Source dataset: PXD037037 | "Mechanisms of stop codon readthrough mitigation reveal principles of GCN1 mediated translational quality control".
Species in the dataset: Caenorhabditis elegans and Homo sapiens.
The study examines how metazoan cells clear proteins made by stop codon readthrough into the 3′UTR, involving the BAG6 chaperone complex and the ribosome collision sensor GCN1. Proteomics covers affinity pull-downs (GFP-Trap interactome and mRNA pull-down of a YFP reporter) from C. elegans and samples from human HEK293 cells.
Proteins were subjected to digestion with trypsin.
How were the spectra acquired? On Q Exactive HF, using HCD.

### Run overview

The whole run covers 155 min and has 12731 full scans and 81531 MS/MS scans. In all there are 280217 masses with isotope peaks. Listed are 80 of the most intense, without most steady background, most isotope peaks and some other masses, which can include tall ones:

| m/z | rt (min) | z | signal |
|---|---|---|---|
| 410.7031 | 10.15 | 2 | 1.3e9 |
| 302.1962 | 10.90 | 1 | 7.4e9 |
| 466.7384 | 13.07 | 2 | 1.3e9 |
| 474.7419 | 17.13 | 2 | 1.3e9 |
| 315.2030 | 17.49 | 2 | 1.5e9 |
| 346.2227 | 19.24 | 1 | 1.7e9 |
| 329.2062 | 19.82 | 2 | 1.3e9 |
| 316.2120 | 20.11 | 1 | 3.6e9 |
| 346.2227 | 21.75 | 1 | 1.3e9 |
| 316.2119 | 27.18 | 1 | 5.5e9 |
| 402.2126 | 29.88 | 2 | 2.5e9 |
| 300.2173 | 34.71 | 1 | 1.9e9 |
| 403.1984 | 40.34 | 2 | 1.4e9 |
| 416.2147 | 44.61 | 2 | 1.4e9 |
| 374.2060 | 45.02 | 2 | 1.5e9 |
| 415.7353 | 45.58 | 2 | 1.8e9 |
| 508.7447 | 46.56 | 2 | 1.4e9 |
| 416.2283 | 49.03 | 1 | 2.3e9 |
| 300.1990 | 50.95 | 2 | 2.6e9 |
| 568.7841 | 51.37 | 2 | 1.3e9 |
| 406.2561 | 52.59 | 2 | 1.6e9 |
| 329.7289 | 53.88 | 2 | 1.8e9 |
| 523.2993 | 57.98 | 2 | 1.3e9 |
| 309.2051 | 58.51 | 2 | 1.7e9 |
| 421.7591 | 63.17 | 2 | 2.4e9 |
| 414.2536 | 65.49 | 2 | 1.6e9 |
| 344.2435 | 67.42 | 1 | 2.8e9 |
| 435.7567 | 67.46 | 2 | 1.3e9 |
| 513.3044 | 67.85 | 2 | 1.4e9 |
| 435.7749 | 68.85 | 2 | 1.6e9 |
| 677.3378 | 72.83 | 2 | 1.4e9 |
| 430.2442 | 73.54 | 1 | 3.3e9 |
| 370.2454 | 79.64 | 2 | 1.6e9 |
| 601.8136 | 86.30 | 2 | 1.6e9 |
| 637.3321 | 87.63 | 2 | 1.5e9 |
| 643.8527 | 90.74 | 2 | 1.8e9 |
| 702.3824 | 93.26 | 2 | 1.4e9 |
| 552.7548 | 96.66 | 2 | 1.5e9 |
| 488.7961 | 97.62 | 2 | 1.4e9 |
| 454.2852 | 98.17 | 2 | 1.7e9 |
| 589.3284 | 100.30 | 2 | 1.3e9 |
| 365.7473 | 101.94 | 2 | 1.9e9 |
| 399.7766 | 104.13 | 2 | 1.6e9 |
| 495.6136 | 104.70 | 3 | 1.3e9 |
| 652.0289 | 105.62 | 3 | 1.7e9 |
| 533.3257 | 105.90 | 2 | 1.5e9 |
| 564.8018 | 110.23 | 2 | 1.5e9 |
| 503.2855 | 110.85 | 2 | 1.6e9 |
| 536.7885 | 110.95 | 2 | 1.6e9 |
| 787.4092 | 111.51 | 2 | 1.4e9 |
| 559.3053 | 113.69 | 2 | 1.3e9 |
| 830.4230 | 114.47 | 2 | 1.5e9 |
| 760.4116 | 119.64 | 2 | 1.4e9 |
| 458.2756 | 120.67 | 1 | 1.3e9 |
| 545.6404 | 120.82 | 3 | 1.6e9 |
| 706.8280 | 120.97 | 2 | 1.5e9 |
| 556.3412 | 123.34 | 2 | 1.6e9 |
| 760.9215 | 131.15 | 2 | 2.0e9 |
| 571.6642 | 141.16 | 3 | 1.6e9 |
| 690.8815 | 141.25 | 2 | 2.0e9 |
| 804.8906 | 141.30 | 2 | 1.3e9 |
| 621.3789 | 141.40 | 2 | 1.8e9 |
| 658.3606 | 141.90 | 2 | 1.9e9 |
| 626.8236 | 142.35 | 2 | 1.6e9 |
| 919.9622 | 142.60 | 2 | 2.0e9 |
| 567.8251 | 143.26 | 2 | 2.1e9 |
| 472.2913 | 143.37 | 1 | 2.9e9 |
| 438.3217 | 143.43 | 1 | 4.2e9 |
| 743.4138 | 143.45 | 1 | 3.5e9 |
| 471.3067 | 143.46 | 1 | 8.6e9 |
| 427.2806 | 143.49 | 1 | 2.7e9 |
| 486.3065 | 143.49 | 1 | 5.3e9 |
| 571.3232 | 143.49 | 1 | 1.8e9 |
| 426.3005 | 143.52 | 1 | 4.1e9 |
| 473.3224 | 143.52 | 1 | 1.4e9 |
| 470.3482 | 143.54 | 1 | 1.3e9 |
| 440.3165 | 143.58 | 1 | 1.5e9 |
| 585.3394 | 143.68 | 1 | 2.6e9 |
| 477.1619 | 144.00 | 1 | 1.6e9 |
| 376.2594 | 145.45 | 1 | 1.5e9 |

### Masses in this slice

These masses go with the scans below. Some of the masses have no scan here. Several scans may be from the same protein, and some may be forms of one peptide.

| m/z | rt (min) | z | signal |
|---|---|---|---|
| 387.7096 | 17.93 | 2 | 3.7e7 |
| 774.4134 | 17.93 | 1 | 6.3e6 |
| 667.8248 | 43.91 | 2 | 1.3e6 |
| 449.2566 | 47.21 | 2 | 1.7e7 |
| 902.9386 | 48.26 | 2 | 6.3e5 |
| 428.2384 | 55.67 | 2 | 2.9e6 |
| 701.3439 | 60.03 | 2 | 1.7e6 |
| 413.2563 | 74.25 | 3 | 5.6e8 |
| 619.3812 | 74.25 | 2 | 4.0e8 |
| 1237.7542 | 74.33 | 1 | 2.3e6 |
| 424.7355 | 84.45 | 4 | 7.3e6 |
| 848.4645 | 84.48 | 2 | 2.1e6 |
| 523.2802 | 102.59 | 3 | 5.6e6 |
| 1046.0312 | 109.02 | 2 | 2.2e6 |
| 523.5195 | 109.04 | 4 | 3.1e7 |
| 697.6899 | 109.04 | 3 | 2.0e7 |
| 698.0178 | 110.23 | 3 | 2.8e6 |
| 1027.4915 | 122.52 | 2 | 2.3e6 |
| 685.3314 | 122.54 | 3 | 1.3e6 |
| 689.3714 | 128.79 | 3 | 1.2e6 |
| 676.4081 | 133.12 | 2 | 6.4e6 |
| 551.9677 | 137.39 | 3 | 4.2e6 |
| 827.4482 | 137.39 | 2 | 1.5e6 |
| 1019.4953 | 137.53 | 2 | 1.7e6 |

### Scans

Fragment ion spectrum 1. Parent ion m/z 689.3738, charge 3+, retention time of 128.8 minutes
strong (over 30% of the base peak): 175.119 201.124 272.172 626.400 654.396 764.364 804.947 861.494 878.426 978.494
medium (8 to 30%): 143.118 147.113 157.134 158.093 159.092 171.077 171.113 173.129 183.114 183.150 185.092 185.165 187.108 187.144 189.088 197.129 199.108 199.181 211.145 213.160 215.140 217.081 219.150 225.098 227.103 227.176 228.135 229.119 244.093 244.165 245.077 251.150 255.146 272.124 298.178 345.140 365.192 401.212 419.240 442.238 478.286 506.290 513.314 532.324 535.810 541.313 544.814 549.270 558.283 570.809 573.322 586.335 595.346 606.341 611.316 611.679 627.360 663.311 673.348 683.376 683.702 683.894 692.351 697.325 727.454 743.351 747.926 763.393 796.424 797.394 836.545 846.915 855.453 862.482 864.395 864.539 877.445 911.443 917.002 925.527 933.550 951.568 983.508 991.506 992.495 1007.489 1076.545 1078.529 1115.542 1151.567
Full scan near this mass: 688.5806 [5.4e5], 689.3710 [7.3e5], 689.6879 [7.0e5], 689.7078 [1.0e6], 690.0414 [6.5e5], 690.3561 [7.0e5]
Marked peaks:
| m/z | ion |
|---|---|
| 175.119 | y(1)+ +R |
| 513.314 | y(5)+ |
| 626.400 | y(6)+ +L |
| 506.290 | y(9)++ +RND |
| 570.809 | y(10)++ +E |
| 627.360 | y(11)++ +I |
| 683.894 | y(12)++ +L |
| 747.926 | y(13)++ +Q |
| 804.947 | y(14)++ +N |
| 861.494 | y(15)++ +L |
| 925.527 | y(16)++ +Q |
| 217.081 | b(2)+ +TD |
| 345.140 | b(3)+ +Q |
| 158.093 | y(1)-NH3+ |
| 419.240 | y(8)-H2O++ |
| 796.424 | y(14)-NH3++ |
| 917.002 | y(16)-NH3++ |
| 189.088 | a(2)+ |
| 683.376 | p-H2O+++ |
| 683.702 | p-NH3+++ |
Sequences that fit: {"TDQLNQLIERNDLPGALR": "99%"}
Source protein: Leucine-rich PPR motif-containing protein, mitochondrial (mma-1, Q17974)

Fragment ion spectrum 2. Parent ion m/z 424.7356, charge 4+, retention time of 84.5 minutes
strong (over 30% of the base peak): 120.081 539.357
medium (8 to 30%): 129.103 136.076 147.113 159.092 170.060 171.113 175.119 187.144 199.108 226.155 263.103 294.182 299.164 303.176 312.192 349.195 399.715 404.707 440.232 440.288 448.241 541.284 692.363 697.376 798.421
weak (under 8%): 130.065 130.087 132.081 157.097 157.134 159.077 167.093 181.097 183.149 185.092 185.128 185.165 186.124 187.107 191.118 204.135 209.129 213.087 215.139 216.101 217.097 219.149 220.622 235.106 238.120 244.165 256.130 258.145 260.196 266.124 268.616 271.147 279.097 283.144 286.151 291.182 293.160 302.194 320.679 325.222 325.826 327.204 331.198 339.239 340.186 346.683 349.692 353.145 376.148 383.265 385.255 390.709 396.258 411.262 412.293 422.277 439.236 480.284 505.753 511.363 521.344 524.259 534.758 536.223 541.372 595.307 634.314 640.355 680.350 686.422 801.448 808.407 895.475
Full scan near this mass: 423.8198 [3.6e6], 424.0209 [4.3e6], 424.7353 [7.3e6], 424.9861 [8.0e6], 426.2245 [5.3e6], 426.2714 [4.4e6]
Marked peaks:
| m/z | ion |
|---|---|
| 175.119 | y(1)+ +R |
| 303.176 | y(2)+ +Q |
| 440.232 | y(3)+ +H |
| 220.622 | y(3)++ |
| 541.284 | y(4)+ +T |
| 271.147 | y(4)++ |
| 181.097 | y(4)+++ |
| 640.355 | y(5)+ +V |
| 320.679 | y(5)++ |
| 697.376 | y(6)+ +G |
| 349.195 | y(6)++ |
| 798.421 | y(7)+ +T |
| 399.715 | y(7)++ |
| 895.475 | y(8)+ +P |
| 448.241 | y(8)++ |
| 299.164 | y(8)+++ |
| 505.753 | y(9)++ +D |
| 226.155 | b(2)+ +KP |
| 327.204 | b(3)+ +T |
| 440.288 | b(4)+ +L |
| 539.357 | b(5)+ +V |
| 686.422 | b(6)+ +F |
| 801.448 | b(7)+ +D |
| 286.151 | y(2)-NH3+ |
| 524.259 | y(4)-NH3+ |
| 680.350 | y(6)-NH3+ |
| 340.186 | y(6)-H2O++ |
| 390.709 | y(7)-H2O++ |
| 439.236 | y(8)-H2O++ |
| 209.129 | b(2)-NH3+ |
| 422.277 | b(4)-H2O+ |
| 521.344 | b(5)-H2O+ |
| 412.293 | a(4)+ |
| 511.363 | a(5)+ |
| 129.103 | internal-GV-CO |
| 157.097 | internal-GV |
| 159.077 | internal-TG |
| 171.113 | internal-PT-CO |
| 185.092 | internal-DP-CO |
| 187.144 | internal-TL-CO |
| 199.108 | internal-PT |
| 213.087 | internal-DP |
| 215.139 | internal-TL |
| 235.106 | internal-FD-CO |
| 238.120 | internal-PTG-H2O |
| 256.130 | internal-PTG |
| 258.145 | internal-TGV |
| 263.103 | internal-FD |
| 266.124 | internal-HQ |
| 294.182 | internal-PTL-H2O |
| 312.192 | internal-PTL |
| 411.262 | internal-PTLV |
| 120.081 | Imm-F |
Sequences that fit: {"KPTLVFDPTGVTHQR": "99%"}
Source protein: Cytochrome c oxidase subunit 4 (CELE_F36A2.7, P90860)

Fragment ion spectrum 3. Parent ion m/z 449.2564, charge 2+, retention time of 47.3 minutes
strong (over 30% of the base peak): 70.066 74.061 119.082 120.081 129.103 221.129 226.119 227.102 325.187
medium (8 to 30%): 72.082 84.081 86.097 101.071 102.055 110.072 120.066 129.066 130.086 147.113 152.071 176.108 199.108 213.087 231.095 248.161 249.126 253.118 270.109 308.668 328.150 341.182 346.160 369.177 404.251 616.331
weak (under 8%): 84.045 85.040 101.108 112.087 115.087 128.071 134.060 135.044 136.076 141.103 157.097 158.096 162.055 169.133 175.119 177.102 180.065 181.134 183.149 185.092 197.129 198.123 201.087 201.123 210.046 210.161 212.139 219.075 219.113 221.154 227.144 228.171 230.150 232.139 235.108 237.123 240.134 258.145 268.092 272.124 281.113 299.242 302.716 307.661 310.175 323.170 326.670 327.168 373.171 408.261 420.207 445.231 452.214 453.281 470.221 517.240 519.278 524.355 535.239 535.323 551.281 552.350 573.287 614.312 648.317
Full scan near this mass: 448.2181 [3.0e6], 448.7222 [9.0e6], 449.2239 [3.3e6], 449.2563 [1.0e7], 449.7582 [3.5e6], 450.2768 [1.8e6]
Marked peaks: no assignments
Sequences that fit: not identified

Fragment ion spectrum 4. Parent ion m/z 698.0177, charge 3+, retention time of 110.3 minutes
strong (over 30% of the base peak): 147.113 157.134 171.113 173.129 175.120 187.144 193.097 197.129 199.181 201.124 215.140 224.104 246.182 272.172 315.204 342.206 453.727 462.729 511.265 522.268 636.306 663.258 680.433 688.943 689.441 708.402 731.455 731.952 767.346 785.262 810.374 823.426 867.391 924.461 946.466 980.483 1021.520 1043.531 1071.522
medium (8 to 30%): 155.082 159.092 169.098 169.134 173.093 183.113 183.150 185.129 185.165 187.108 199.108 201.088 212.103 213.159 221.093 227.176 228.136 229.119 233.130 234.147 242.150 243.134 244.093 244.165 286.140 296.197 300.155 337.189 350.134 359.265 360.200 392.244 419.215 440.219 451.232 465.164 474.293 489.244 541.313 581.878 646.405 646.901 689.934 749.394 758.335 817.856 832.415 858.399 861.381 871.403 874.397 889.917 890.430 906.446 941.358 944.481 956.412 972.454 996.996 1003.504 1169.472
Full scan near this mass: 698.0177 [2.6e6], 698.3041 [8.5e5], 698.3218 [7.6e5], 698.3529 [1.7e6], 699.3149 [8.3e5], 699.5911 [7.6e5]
Marked peaks:
| m/z | ion |
|---|---|
| 147.113 | y(1)+ +K |
| 246.182 | y(2)+ +V |
| 359.265 | y(3)+ +I |
| 474.293 | y(4)+ +D |
| 708.402 | y(6)+ +SF |
| 823.426 | y(7)+ +N(deam) |
| 1021.520 | y(9)+ +PT |
| 511.265 | y(9)++ |
| 832.415 | y(14)++ |
| 889.917 | y(15)++ +D |
| 946.466 | y(16)++ +I |
| 996.996 | y(17)++ +T |
| 201.124 | b(2)+ +VT |
| 419.215 | b(7)++ |
| 924.461 | b(8)+ +S |
| 462.729 | b(8)++ |
| 1071.522 | b(9)+ +F |
| 867.391 | b(15)++ |
| 1003.504 | y(9)-H2O+ |
| 183.113 | b(2)-H2O+ |
| 296.197 | b(3)-H2O+ |
| 906.446 | b(8)-H2O+ |
| 453.727 | b(8)-H2O++ |
| 858.399 | b(15)-H2O++ |
| 173.129 | a(2)+ |
| 1043.531 | a(9)+ |
| 350.134 | internal-N(deam)SF |
| 465.164 | internal-N(deam)SFD |
Sequences that fit: {"VTIDDRHSFPTN(deam)SFDIVK": "75%"}
Source protein: Translocon-associated protein subunit beta (trap-2, Q22169), if the peptide is right

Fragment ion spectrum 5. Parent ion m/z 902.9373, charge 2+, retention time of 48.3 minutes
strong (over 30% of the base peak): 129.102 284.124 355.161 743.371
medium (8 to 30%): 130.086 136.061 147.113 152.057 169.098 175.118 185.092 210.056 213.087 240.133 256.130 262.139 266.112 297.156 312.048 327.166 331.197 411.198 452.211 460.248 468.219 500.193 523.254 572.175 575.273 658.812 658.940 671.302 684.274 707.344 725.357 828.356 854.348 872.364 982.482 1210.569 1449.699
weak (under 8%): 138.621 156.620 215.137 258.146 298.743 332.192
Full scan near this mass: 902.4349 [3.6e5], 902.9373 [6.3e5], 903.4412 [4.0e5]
Marked peaks: no assignments
Sequences that fit: unknown

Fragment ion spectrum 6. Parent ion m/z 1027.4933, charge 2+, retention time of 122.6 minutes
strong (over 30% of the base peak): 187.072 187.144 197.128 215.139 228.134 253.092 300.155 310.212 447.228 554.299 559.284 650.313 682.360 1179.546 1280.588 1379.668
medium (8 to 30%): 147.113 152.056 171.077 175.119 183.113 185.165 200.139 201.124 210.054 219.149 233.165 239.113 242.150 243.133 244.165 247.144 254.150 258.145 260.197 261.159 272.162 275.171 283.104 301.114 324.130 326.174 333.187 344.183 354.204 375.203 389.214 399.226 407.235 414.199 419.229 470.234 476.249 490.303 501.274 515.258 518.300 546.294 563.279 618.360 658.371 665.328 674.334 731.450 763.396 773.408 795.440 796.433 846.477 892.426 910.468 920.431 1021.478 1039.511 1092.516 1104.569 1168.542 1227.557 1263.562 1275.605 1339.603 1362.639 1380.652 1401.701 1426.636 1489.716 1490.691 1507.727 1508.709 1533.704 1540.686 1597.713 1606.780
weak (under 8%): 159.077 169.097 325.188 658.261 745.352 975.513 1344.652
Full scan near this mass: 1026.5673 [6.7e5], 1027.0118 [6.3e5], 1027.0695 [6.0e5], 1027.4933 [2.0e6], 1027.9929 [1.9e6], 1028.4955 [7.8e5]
Marked peaks:
| m/z | ion |
|---|---|
| 147.113 | y(1)+ +K |
| 260.197 | y(2)+ +I |
| 407.235 | y(3)+ +M(ox) |
| 554.299 | y(4)+ +F |
| 682.360 | y(5)+ +Q |
| 795.440 | y(6)+ +I |
| 910.468 | y(7)+ +D |
| 1039.511 | y(8)+ +E |
| 1168.542 | y(9)+ +E |
| 1339.603 | y(11)+ +GN |
| 1426.636 | y(12)+ +S |
| 1540.686 | y(13)+ +N |
| 1597.713 | y(14)+ +G |
| 920.431 | y(16)++ +LE |
| 215.139 | b(2)+ +LT |
| 490.303 | y(4)-CH4SO+ |
| 618.360 | y(5)-CH4SO+ |
| 665.328 | y(5)-NH3+ |
| 975.513 | y(8)-CH4SO+ |
| 197.128 | b(2)-H2O+ |
| 310.212 | b(3)-H2O+ |
| 187.144 | a(2)+ |
| 283.104 | internal-EGN-H2O |
| 301.114 | internal-EGN |
| 344.183 | internal-TLE |
| 414.199 | internal-LEGN |
Sequences that fit: {"LTLEGNSGNEEDIQFM(ox)IK": "99%"}
Source protein: Prion-like (glutamine/asparagine-rich) domain bearing protein pqn-59 (pqn-59, O61708)
Looks chimeric with: GELFVQVTSAEELSSSNQK [z=2] - b(2)+ 187.072, y(2)+ 275.171, b(3)+ 300.155, y(3)+ 389.214, y(4)+ 476.249, b(5)+ 546.294, y(5)+ 563.279, y(6)+ 650.313, y(7)+ 763.396, y(9)+ 1021.478, y(10)+ 1092.516, y(11)+ 1179.546, y(12)+ 1280.588, y(13)+ 1379.668, y(14)+ 1507.727, y(15)+ 1606.780

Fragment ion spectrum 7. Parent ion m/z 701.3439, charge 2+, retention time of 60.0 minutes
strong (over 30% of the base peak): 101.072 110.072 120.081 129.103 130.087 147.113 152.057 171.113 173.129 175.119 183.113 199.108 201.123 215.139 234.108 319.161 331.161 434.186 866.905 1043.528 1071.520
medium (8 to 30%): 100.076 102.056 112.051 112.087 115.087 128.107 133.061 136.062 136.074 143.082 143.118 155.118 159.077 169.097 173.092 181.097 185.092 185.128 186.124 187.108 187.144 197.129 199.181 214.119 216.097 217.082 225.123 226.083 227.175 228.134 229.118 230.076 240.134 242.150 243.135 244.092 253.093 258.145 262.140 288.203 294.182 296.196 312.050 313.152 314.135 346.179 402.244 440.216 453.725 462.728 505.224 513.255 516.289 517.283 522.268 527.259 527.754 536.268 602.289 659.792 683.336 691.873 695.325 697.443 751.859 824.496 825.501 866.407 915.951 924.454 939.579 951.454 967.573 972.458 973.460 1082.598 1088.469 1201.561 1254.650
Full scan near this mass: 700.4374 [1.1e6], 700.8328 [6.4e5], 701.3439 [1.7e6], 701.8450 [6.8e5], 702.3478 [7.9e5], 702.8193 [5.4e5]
Marked peaks:
| m/z | ion |
|---|---|
| 133.061 | y(1)+ +N |
| 234.108 | y(2)+ +T |
| 331.161 | y(3)+ +P |
| 973.460 | y(8)+ |
| 1088.469 | y(9)+ +D |
| 1201.561 | y(10)+ +I |
| 201.123 | b(2)+ +VT |
| 924.454 | b(8)+ |
| 462.728 | b(8)++ |
| 1071.520 | b(9)+ +F |
| 536.268 | b(9)++ |
| 216.097 | y(2)-H2O+ |
| 217.082 | y(2)-NH3+ |
| 313.152 | y(3)-H2O+ |
| 314.135 | y(3)-NH3+ |
| 183.113 | b(2)-H2O+ |
| 296.196 | b(3)-H2O+ |
| 683.336 | b(6)-NH3+ |
| 453.725 | b(8)-H2O++ |
| 527.259 | b(9)-H2O++ |
| 527.754 | b(9)-NH3++ |
| 173.129 | a(2)+ |
| 1043.528 | a(9)+ |
| 346.179 | internal-FPT |
| 110.072 | Imm-H |
| 112.087 | Imm-R-NH3 |
| 120.081 | Imm-F |
Sequences that fit: {"VTIDDRHSFPTN": "99%"}
Source protein: Translocon-associated protein subunit beta (trap-2, Q22169)

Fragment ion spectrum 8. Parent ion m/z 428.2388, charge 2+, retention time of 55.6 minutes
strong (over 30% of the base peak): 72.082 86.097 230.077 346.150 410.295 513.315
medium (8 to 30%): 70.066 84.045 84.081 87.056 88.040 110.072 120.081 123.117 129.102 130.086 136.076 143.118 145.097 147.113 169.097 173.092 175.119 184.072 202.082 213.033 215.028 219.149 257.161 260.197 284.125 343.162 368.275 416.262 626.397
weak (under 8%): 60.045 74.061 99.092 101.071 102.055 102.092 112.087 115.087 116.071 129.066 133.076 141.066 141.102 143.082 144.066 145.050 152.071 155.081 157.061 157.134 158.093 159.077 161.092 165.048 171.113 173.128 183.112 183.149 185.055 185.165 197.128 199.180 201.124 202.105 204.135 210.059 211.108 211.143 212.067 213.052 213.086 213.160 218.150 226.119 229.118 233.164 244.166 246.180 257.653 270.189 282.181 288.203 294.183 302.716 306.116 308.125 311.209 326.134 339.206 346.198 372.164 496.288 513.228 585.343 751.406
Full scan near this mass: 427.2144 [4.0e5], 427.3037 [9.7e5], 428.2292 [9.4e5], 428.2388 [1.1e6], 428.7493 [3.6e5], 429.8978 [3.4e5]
Relative to scan 1, the neutral mass is about 1210.64 Da lighter. Shared peaks include scan 1's y(1)+, y(5)+ and y(6)+.
Marked peaks:
| m/z | ion |
|---|---|
| 175.119 | y(1)+ +R |
| 288.203 | y(2)+ +L |
| 416.262 | y(4)+ +GA |
| 513.315 | y(5)+ +P |
| 257.161 | y(5)++ |
| 626.397 | y(6)+ +L |
| 230.077 | b(2)+ +ND |
| 343.162 | b(3)+ +L |
| 158.093 | y(1)-NH3+ |
| 496.288 | y(5)-NH3+ |
| 212.067 | b(2)-H2O+ |
| 213.052 | b(2)-NH3+ |
| 326.134 | b(3)-NH3+ |
| 87.056 | a(1)+ |
| 202.082 | a(2)+ |
| 226.119 | internal-PGA |
| 70.066 | Imm-P |
| 86.097 | Imm-L/I |
| 88.040 | Imm-D |
| 112.087 | Imm-R-NH3 |
Sequences that fit: {"NDLPGALR": "90%"}
Source protein: Leucine-rich PPR motif-containing protein, mitochondrial (mma-1, Q17974)

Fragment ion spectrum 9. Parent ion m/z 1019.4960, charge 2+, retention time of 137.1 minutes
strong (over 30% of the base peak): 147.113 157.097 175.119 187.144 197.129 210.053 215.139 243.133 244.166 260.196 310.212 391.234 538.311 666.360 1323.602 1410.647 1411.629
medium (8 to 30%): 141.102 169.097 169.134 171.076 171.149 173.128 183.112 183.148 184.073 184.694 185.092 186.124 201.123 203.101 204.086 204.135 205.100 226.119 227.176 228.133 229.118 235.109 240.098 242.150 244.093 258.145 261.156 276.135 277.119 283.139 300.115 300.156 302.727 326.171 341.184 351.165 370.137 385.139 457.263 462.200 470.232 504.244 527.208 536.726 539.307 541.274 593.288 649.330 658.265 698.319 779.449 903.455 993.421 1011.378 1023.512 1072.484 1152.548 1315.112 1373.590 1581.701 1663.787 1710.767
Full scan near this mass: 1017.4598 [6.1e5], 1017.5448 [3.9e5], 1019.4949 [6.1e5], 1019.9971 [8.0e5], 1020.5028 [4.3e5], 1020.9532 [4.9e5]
Compared with scan 6, the neutral mass is about 15.99 Da lighter. The peaks in common include that scan's b(2)+, y(1)+ and y(2)+. Shifted by that mass: that scan's y(3)+ to 391.234, y(4)+ to 538.311, y(5)+ to 666.360, y(6)+ to 779.449, y(8)+ to 1023.512.
Marked peaks:
| m/z | ion |
|---|---|
| 147.113 | y(1)+ +K |
| 260.196 | y(2)+ +I |
| 391.234 | y(3)+ +M |
| 538.311 | y(4)+ +F |
| 666.360 | y(5)+ +Q |
| 779.449 | y(6)+ +I |
| 1023.512 | y(8)+ +ED |
| 1152.548 | y(9)+ +E |
| 1323.602 | y(11)+ +GN |
| 1410.647 | y(12)+ +S |
| 1581.701 | y(14)+ +GN |
| 1710.767 | y(15)+ +E |
| 215.139 | b(2)+ +LT |
| 457.263 | b(4)+ +LE |
| 649.330 | y(5)-NH3+ |
| 197.129 | b(2)-H2O+ |
| 310.212 | b(3)-H2O+ |
| 698.319 | b(7)-NH3+ |
| 187.144 | a(2)+ |
| 201.123 | internal-DI-CO |
| 229.118 | internal-DI |
| 242.150 | internal-IQ |
| 243.133 | internal-LE |
| 244.093 | internal-NE |
| 276.135 | internal-QF |
| 300.156 | internal-LEG |
| 504.244 | internal-DIQF |
Sequences that fit: {"LTLEGNSGNEEDIQFMIK": "99%"}
Source protein: Prion-like (glutamine/asparagine-rich) domain bearing protein pqn-59 (pqn-59, O61708)

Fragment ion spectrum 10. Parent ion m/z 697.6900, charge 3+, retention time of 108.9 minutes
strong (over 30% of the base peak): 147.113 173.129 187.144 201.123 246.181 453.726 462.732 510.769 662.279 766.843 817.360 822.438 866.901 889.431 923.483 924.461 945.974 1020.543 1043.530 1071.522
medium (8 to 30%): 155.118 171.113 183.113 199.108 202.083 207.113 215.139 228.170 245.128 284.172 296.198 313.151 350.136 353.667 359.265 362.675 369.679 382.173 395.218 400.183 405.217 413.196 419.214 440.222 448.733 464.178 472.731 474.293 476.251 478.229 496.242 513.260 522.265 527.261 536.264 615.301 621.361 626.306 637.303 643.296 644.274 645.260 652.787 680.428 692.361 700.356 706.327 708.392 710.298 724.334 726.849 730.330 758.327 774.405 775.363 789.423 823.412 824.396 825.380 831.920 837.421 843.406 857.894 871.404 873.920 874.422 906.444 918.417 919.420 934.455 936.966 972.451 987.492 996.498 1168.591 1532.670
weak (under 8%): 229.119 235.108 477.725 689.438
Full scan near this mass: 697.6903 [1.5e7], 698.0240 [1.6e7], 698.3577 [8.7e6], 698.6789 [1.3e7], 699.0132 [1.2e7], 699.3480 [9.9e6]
Compared with scan 7, this peptide measures about 689.37 Da heavier. Recurring here: that scan's b(2)+, b(8)+, b(8)++, b(9)+ and b(9)++. Moved by the same mass: that scan's y(1)+ to 822.438 (y(7)+ here), y(2)+ to 923.483 (y(8)+ here), y(3)+ to 1020.543 (y(9)+ here).
Marked peaks:
| m/z | ion |
|---|---|
| 147.113 | y(1)+ +K |
| 246.181 | y(2)+ +V |
| 359.265 | y(3)+ +I |
| 474.293 | y(4)+ +D |
| 621.361 | y(5)+ +F |
| 708.392 | y(6)+ +S |
| 822.438 | y(7)+ +N |
| 923.483 | y(8)+ +T |
| 1020.543 | y(9)+ +P |
| 510.769 | y(9)++ |
| 774.405 | y(13)++ |
| 831.920 | y(14)++ +D |
| 889.431 | y(15)++ +D |
| 945.974 | y(16)++ +I |
| 996.498 | y(17)++ +T |
| 201.123 | b(2)+ +VT |
| 700.356 | b(6)+ |
| 837.421 | b(7)+ +H |
| 419.214 | b(7)++ |
| 924.461 | b(8)+ +S |
| 462.732 | b(8)++ |
| 1071.522 | b(9)+ +F |
| 536.264 | b(9)++ |
| 866.901 | b(15)++ |
| 228.170 | y(2)-H2O+ |
| 823.412 | y(14)-NH3++ |
| 936.966 | y(16)-H2O++ |
| 987.492 | y(17)-H2O++ |
| 183.113 | b(2)-H2O+ |
| 296.198 | b(3)-H2O+ |
| 906.444 | b(8)-H2O+ |
| 453.726 | b(8)-H2O++ |
| 527.261 | b(9)-H2O++ |
| 626.306 | b(11)-H2O++ |
| 726.849 | b(13)-H2O++ |
| 857.894 | b(15)-H2O++ |
| 173.129 | a(2)+ |
| 1043.530 | a(9)+ |
| 171.113 | internal-PT-CO |
| 187.144 | internal-TI-CO |
| 199.108 | internal-PT |
| 202.083 | internal-NS |
| 207.113 | internal-SF-CO |
| 215.139 | internal-TI |
| 229.119 | internal-ID |
| 235.108 | internal-SF |
| 245.128 | internal-FP |
| 313.151 | internal-PTN |
| 350.136 | internal-SFD |
| 400.183 | internal-PTNS |
| 464.178 | internal-NSFD |
| 662.279 | internal-PTNSFD |
Sequences that fit: {"VTIDDRHSFPTNSFDIVK": "99%"}
Source protein: Translocon-associated protein subunit beta (trap-2, Q22169)

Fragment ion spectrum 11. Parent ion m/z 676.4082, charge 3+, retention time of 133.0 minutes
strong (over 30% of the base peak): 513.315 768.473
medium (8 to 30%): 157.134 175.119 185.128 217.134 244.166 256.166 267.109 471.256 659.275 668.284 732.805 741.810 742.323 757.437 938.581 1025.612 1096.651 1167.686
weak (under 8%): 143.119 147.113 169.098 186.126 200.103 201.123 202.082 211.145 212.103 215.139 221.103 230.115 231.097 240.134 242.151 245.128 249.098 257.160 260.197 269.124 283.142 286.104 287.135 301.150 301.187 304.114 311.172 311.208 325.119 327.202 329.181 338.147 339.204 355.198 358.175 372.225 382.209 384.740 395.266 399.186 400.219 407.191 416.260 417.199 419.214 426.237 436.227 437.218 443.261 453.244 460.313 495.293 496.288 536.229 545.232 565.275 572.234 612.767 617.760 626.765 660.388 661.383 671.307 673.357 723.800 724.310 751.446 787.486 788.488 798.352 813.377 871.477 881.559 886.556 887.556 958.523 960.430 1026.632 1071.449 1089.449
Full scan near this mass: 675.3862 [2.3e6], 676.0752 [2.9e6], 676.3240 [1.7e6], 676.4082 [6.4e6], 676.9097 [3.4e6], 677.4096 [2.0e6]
Marked peaks:
| m/z | ion |
|---|---|
| 147.113 | y(1)+ +K |
| 260.197 | y(2)+ +L |
| 329.181 | b(3)+ +NTI |
| 400.219 | b(4)+ +A |
| 768.473 | b(7)+ +RIV |
| 384.740 | b(7)++ |
| 881.559 | b(8)+ +L |
| 311.172 | b(3)-H2O+ |
| 382.209 | b(4)-H2O+ |
| 751.446 | b(7)-NH3+ |
| 301.187 | a(3)+ |
| 372.225 | a(4)+ |
Sequences that fit: {"NTIARIVLVRN(deam)ASSGLTLK": "30%", "NTIARIVLVRNASSGLTLK with an M+1 precursor": "20%"}
The 1 Da shift has two readings: isotope or deamidation.
Source protein: Cytochrome c oxidase subunit 4 (CELE_F36A2.7, P90860), if the peptide is right

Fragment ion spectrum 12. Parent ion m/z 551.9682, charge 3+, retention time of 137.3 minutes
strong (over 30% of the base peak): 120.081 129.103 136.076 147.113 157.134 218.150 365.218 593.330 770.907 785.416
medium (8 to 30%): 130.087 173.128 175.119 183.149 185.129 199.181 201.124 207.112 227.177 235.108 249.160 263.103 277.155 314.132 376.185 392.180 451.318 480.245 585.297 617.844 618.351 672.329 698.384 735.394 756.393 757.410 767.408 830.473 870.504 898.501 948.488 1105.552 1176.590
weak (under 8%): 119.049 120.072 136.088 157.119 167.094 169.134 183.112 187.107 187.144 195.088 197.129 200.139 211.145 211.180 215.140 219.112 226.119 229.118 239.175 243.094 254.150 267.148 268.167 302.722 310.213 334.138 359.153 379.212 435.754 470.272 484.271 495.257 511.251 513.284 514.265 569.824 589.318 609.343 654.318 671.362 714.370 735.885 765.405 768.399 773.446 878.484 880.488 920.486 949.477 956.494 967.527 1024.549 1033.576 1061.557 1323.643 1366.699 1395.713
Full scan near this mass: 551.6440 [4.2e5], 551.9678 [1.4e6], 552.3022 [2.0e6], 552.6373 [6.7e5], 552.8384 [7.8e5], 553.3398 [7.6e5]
Marked peaks:
| m/z | ion |
|---|---|
| 147.113 | y(1)+ +K |
| 218.150 | y(2)+ +A |
| 365.218 | y(3)+ +F |
| 183.112 | y(3)++ |
| 480.245 | y(4)+ +D |
| 593.330 | y(5)+ +L |
| 756.393 | y(6)+ +Y |
| 770.907 | y(13)++ |
| 185.129 | b(2)+ +IA |
| 470.272 | b(4)+ +ER |
| 698.384 | b(6)+ +LD |
| 785.416 | b(7)+ +S |
| 898.501 | b(8)+ +L |
| 1061.557 | b(9)+ +Y |
| 129.103 | y(1)-H2O+ |
| 130.087 | y(1)-NH3+ |
| 200.139 | y(2)-H2O+ |
| 201.124 | y(2)-NH3+ |
| 767.408 | b(7)-H2O+ |
| 880.488 | b(8)-H2O+ |
| 157.134 | a(2)+ |
| 870.504 | a(8)+ |
| 219.112 | internal-FA |
| 229.118 | internal-LD |
| 235.108 | internal-DF-CO |
| 249.160 | internal-LY-CO |
| 263.103 | internal-DF |
| 277.155 | internal-LY |
| 334.138 | internal-DFA |
| 376.185 | internal-LDF |
| 392.180 | internal-YLD |
| 514.265 | internal-ERLD |
| 120.081 | Imm-F |
| 136.076 | Imm-Y |
Sequences that fit: {"IAERLDSLYLDFAK": "99%"}
Source protein: Alpha-actinin, sarcomeric (atn-1, Q23158)

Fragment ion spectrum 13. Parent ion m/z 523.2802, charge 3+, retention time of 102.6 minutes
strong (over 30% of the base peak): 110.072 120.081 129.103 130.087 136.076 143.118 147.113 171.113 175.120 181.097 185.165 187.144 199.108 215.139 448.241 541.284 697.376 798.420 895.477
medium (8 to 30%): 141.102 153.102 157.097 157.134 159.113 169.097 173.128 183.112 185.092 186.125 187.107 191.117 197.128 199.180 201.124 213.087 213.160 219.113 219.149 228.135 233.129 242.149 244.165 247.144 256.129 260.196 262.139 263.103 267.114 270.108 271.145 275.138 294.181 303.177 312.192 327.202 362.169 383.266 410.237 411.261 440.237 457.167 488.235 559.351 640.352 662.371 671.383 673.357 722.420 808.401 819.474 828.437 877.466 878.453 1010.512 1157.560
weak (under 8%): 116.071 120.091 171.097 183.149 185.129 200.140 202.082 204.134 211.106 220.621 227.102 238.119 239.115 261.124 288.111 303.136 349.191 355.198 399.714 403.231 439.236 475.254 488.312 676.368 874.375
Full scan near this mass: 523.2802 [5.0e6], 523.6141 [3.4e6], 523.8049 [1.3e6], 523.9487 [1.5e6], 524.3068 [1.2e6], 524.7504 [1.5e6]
Compared with scan 2, this peptide measures about 128.09 Da lighter. Recurring here: scan 2's y(4)++, y(5)+, y(6)+, y(6)++, y(7)+, y(7)++, y(8)+ and y(8)++. Moved by the same mass: that scan's b(3)+ to 199.108 (b(2)+ here), b(4)+ to 312.192 (b(3)+ here), b(5)+ to 411.261 (b(4)+ here), b(7)+ to 673.357 (b(6)+ here).
Marked peaks:
| m/z | ion |
|---|---|
| 175.120 | y(1)+ +R |
| 303.177 | y(2)+ +Q |
| 440.237 | y(3)+ +H |
| 220.621 | y(3)++ |
| 541.284 | y(4)+ +T |
| 271.145 | y(4)++ |
| 640.352 | y(5)+ +V |
| 697.376 | y(6)+ +G |
| 349.191 | y(6)++ |
| 798.420 | y(7)+ +T |
| 399.714 | y(7)++ |
| 895.477 | y(8)+ +P |
| 448.241 | y(8)++ |
| 1157.560 | y(10)+ +FD |
| 199.108 | b(2)+ +PT |
| 312.192 | b(3)+ +L |
| 411.261 | b(4)+ +V |
| 673.357 | b(6)+ +FD |
| 262.139 | y(4)-H2O++ |
| 877.466 | y(8)-H2O+ |
| 878.453 | y(8)-NH3+ |
| 439.236 | y(8)-H2O++ |
| 181.097 | b(2)-H2O+ |
| 294.181 | b(3)-H2O+ |
| 171.113 | a(2)+ |
| 383.266 | a(4)+ |
| 129.103 | internal-GV-CO |
| 157.097 | internal-GV |
| 173.128 | internal-VT-CO |
| 183.112 | internal-VT-H2O |
| 185.092 | internal-DP-CO |
| 185.165 | internal-LV-CO |
| 187.144 | internal-TL-CO |
| 197.128 | internal-TL-H2O |
| 201.124 | internal-VT |
| 213.087 | internal-DP |
| 213.160 | internal-LV |
| 215.139 | internal-TL |
| 219.149 | internal-VF-CO |
| 238.119 | internal-PTG-H2O |
| 239.115 | internal-TH |
| 247.144 | internal-VF |
| 256.129 | internal-PTG |
| 263.103 | internal-FD |
| 355.198 | internal-PTGV |
| 362.169 | internal-VFD |
| 475.254 | internal-LVFD |
| 110.072 | Imm-H |
| 120.081 | Imm-F |
Sequences that fit: {"PTLVFDPTGVTHQR": "99%"}
Source protein: Cytochrome c oxidase subunit 4 (CELE_F36A2.7, P90860)

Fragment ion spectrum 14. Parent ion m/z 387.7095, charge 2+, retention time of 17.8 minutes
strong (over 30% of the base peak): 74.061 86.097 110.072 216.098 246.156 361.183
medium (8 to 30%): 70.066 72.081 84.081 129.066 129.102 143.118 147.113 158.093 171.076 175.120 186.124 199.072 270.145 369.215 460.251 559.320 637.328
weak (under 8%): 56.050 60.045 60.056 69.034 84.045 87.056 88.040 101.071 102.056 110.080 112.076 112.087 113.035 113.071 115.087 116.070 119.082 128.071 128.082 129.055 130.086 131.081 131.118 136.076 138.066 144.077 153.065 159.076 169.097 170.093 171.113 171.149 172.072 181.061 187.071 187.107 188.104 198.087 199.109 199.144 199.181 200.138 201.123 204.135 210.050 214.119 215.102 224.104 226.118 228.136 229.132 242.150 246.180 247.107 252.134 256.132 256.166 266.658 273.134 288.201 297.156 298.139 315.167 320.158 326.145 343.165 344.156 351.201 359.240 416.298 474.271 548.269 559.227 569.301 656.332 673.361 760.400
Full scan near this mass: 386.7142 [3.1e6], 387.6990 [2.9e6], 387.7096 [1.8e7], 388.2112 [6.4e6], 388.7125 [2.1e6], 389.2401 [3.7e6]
Marked peaks:
| m/z | ion |
|---|---|
| 175.120 | y(1)+ +R |
| 246.156 | y(2)+ +A |
| 361.183 | y(3)+ +D |
| 460.251 | y(4)+ +V |
| 559.320 | y(5)+ +V |
| 673.361 | y(6)+ +N |
| 216.098 | b(2)+ +TN |
| 315.167 | b(3)+ +V |
| 158.093 | y(1)-NH3+ |
| 229.132 | y(2)-NH3+ |
| 344.156 | y(3)-NH3+ |
| 656.332 | y(6)-NH3+ |
| 198.087 | b(2)-H2O+ |
| 199.072 | b(2)-NH3+ |
| 297.156 | b(3)-H2O+ |
| 298.139 | b(3)-NH3+ |
| 74.061 | a(1)+ |
| 188.104 | a(2)+ |
| 159.076 | internal-DA-CO |
| 171.149 | internal-VV-CO |
| 186.124 | internal-NV-CO |
| 187.071 | internal-DA |
| 187.107 | internal-VD-CO |
| 199.144 | internal-VV |
| 214.119 | internal-NV |
| 215.102 | internal-VD |
| 72.081 | Imm-V |
| 87.056 | Imm-N |
| 88.040 | Imm-D |
| 112.087 | Imm-R-NH3 |
Sequences that fit: {"TNVVDAR": "99%"}
Source protein: Conserved secreted protein (stha-3, Q9XWS6)

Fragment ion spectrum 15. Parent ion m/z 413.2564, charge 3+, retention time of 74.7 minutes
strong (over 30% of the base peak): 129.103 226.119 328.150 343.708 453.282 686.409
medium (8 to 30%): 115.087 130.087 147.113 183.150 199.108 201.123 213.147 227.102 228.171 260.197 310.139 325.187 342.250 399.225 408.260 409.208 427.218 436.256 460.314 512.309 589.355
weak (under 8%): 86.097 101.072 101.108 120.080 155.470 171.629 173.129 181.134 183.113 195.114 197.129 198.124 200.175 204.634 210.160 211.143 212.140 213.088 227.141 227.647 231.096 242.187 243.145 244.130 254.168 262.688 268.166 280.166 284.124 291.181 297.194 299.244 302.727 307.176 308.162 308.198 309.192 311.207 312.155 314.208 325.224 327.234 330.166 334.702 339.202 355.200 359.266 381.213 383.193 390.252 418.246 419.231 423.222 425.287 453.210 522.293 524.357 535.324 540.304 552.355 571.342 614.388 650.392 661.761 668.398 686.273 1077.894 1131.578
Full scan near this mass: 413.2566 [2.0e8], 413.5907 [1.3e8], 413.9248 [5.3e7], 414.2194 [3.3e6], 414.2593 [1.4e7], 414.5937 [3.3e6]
Marked peaks:
| m/z | ion |
|---|---|
| 147.113 | y(1)+ +K |
| 260.197 | y(2)+ +L |
| 359.266 | y(3)+ +V |
| 460.314 | y(4)+ +T |
| 589.355 | y(5)+ +E |
| 686.409 | y(6)+ +P |
| 343.708 | y(6)++ |
| 228.171 | b(2)+ +KV |
| 325.224 | b(3)+ +P |
| 453.282 | b(4)+ +Q |
| 552.355 | b(5)+ +V |
| 129.103 | y(1)-H2O+ |
| 130.087 | y(1)-NH3+ |
| 242.187 | y(2)-H2O+ |
| 571.342 | y(5)-H2O+ |
| 668.398 | y(6)-H2O+ |
| 334.702 | y(6)-H2O++ |
| 210.160 | b(2)-H2O+ |
| 211.143 | b(2)-NH3+ |
| 308.198 | b(3)-NH3+ |
| 436.256 | b(4)-NH3+ |
| 535.324 | b(5)-NH3+ |
| 268.166 | b(5)-NH3++ |
| 381.213 | b(7)-NH3++ |
| 101.108 | a(1)+ |
| 200.175 | a(2)+ |
| 425.287 | a(4)+ |
| 524.357 | a(5)+ |
| 310.139 | internal-PET-H2O |
| 312.155 | internal-ETV-H2O |
| 314.208 | internal-TVL |
| 325.187 | internal-VPQ |
| 328.150 | internal-PET |
| 330.166 | internal-ETV |
| 427.218 | internal-VPET |
| 540.304 | internal-PETVL |
| 86.097 | Imm-L/I |
| 101.072 | Imm-Q |
Sequences that fit: {"KVPQVPETVLK": "99%"}
Source protein: Large ribosomal subunit protein uL30 (rpl-7, O01802)

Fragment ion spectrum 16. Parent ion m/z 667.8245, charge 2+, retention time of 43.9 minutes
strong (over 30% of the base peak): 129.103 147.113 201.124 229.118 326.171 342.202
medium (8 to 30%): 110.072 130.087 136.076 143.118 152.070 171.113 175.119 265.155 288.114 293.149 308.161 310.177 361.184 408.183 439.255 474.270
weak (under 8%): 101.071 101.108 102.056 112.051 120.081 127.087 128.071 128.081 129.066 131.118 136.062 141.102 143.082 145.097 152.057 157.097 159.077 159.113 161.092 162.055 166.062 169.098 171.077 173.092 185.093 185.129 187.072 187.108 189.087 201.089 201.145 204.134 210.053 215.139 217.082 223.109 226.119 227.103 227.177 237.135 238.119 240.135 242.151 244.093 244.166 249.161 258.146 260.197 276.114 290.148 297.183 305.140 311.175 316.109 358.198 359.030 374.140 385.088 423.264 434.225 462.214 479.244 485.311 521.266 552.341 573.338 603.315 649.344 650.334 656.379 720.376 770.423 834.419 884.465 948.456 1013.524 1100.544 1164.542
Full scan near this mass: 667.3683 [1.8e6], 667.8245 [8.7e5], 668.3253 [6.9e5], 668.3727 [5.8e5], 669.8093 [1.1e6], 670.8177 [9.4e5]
Marked peaks:
| m/z | ion |
|---|---|
| 175.119 | y(1)+ +R |
| 290.148 | y(2)+ +D |
| 361.184 | y(3)+ +A |
| 474.270 | y(4)+ +L |
| 573.338 | y(5)+ +V |
| 720.376 | y(6)+ +M(ox) |
| 834.419 | y(7)+ +N |
| 948.456 | y(8)+ +N |
| 1164.542 | y(10)+ +SE |
| 171.113 | b(2)+ +AV |
| 258.146 | b(3)+ +S |
| 656.379 | y(6)-CH4SO+ |
| 770.423 | y(7)-CH4SO+ |
| 884.465 | y(8)-CH4SO+ |
| 1100.544 | y(10)-CH4SO+ |
| 240.135 | b(3)-H2O+ |
| 143.118 | a(2)+ |
| 102.056 | Imm-E |
Sequences that fit: {"AVSENNM(ox)VLADR": "90%"}
Source protein: Leucine-rich PPR motif-containing protein, mitochondrial (mma-1, Q17974)

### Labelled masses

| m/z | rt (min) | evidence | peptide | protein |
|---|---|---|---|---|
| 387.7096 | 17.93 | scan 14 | TNVVDAR | stha-3 |
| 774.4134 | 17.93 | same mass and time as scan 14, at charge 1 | TNVVDAR | stha-3 |
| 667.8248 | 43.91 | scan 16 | AVSENNM(ox)VLADR | mma-1 |
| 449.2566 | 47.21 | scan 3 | unknown | - |
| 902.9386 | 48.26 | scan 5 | unknown | - |
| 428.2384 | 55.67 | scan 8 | NDLPGALR | mma-1 |
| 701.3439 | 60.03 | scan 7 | VTIDDRHSFPTN | trap-2 |
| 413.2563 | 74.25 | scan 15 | KVPQVPETVLK | rpl-7 |
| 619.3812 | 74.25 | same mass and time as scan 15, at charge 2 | KVPQVPETVLK | rpl-7 |
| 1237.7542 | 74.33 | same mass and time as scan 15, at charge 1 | KVPQVPETVLK | rpl-7 |
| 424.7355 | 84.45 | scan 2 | KPTLVFDPTGVTHQR | Cytochrome c oxidase subunit 4 (P90860) |
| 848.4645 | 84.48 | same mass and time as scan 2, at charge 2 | KPTLVFDPTGVTHQR | Cytochrome c oxidase subunit 4 (P90860) |
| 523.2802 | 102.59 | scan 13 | PTLVFDPTGVTHQR | Cytochrome c oxidase subunit 4 (P90860) |
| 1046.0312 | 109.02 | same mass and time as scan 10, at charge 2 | VTIDDRHSFPTNSFDIVK | trap-2 |
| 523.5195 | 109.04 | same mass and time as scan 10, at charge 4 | VTIDDRHSFPTNSFDIVK | trap-2 |
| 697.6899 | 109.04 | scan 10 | VTIDDRHSFPTNSFDIVK | trap-2 |
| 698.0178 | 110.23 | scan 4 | VTIDDRHSFPTN(deam)SFDIVK (uncertain) | trap-2, if the peptide is right |
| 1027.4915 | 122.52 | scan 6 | LTLEGNSGNEEDIQFM(ox)IK | pqn-59 |
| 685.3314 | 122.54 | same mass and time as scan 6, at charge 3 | LTLEGNSGNEEDIQFM(ox)IK | pqn-59 |
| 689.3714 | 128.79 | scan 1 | TDQLNQLIERNDLPGALR | mma-1 |
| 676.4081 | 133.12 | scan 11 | NTIARIVLVRN(deam)ASSGLTLK (only a guess) | Cytochrome c oxidase subunit 4 (P90860), if the peptide is right |
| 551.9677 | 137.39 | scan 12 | IAERLDSLYLDFAK | atn-1 |
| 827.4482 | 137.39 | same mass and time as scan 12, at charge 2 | IAERLDSLYLDFAK | atn-1 |
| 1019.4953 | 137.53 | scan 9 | LTLEGNSGNEEDIQFMIK | pqn-59 |

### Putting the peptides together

- Scans 1, 8 and 16: 3 peptides of Leucine-rich PPR motif-containing protein, mitochondrial (mma-1, Q17974). These scans cover residues 769-780 and 871-888 of its 1058 residues.
- Scans 2 and 13: 2 peptides of Cytochrome c oxidase subunit 4 (CELE_F36A2.7, P90860). These scans cover residues 132-146 of its 167 residues. Scan 11 may belong here too.
- Scans 7 and 10: 2 peptides of Translocon-associated protein subunit beta (trap-2, Q22169). These scans cover residues 61-78 of its 188 residues. Scan 4 may belong here too.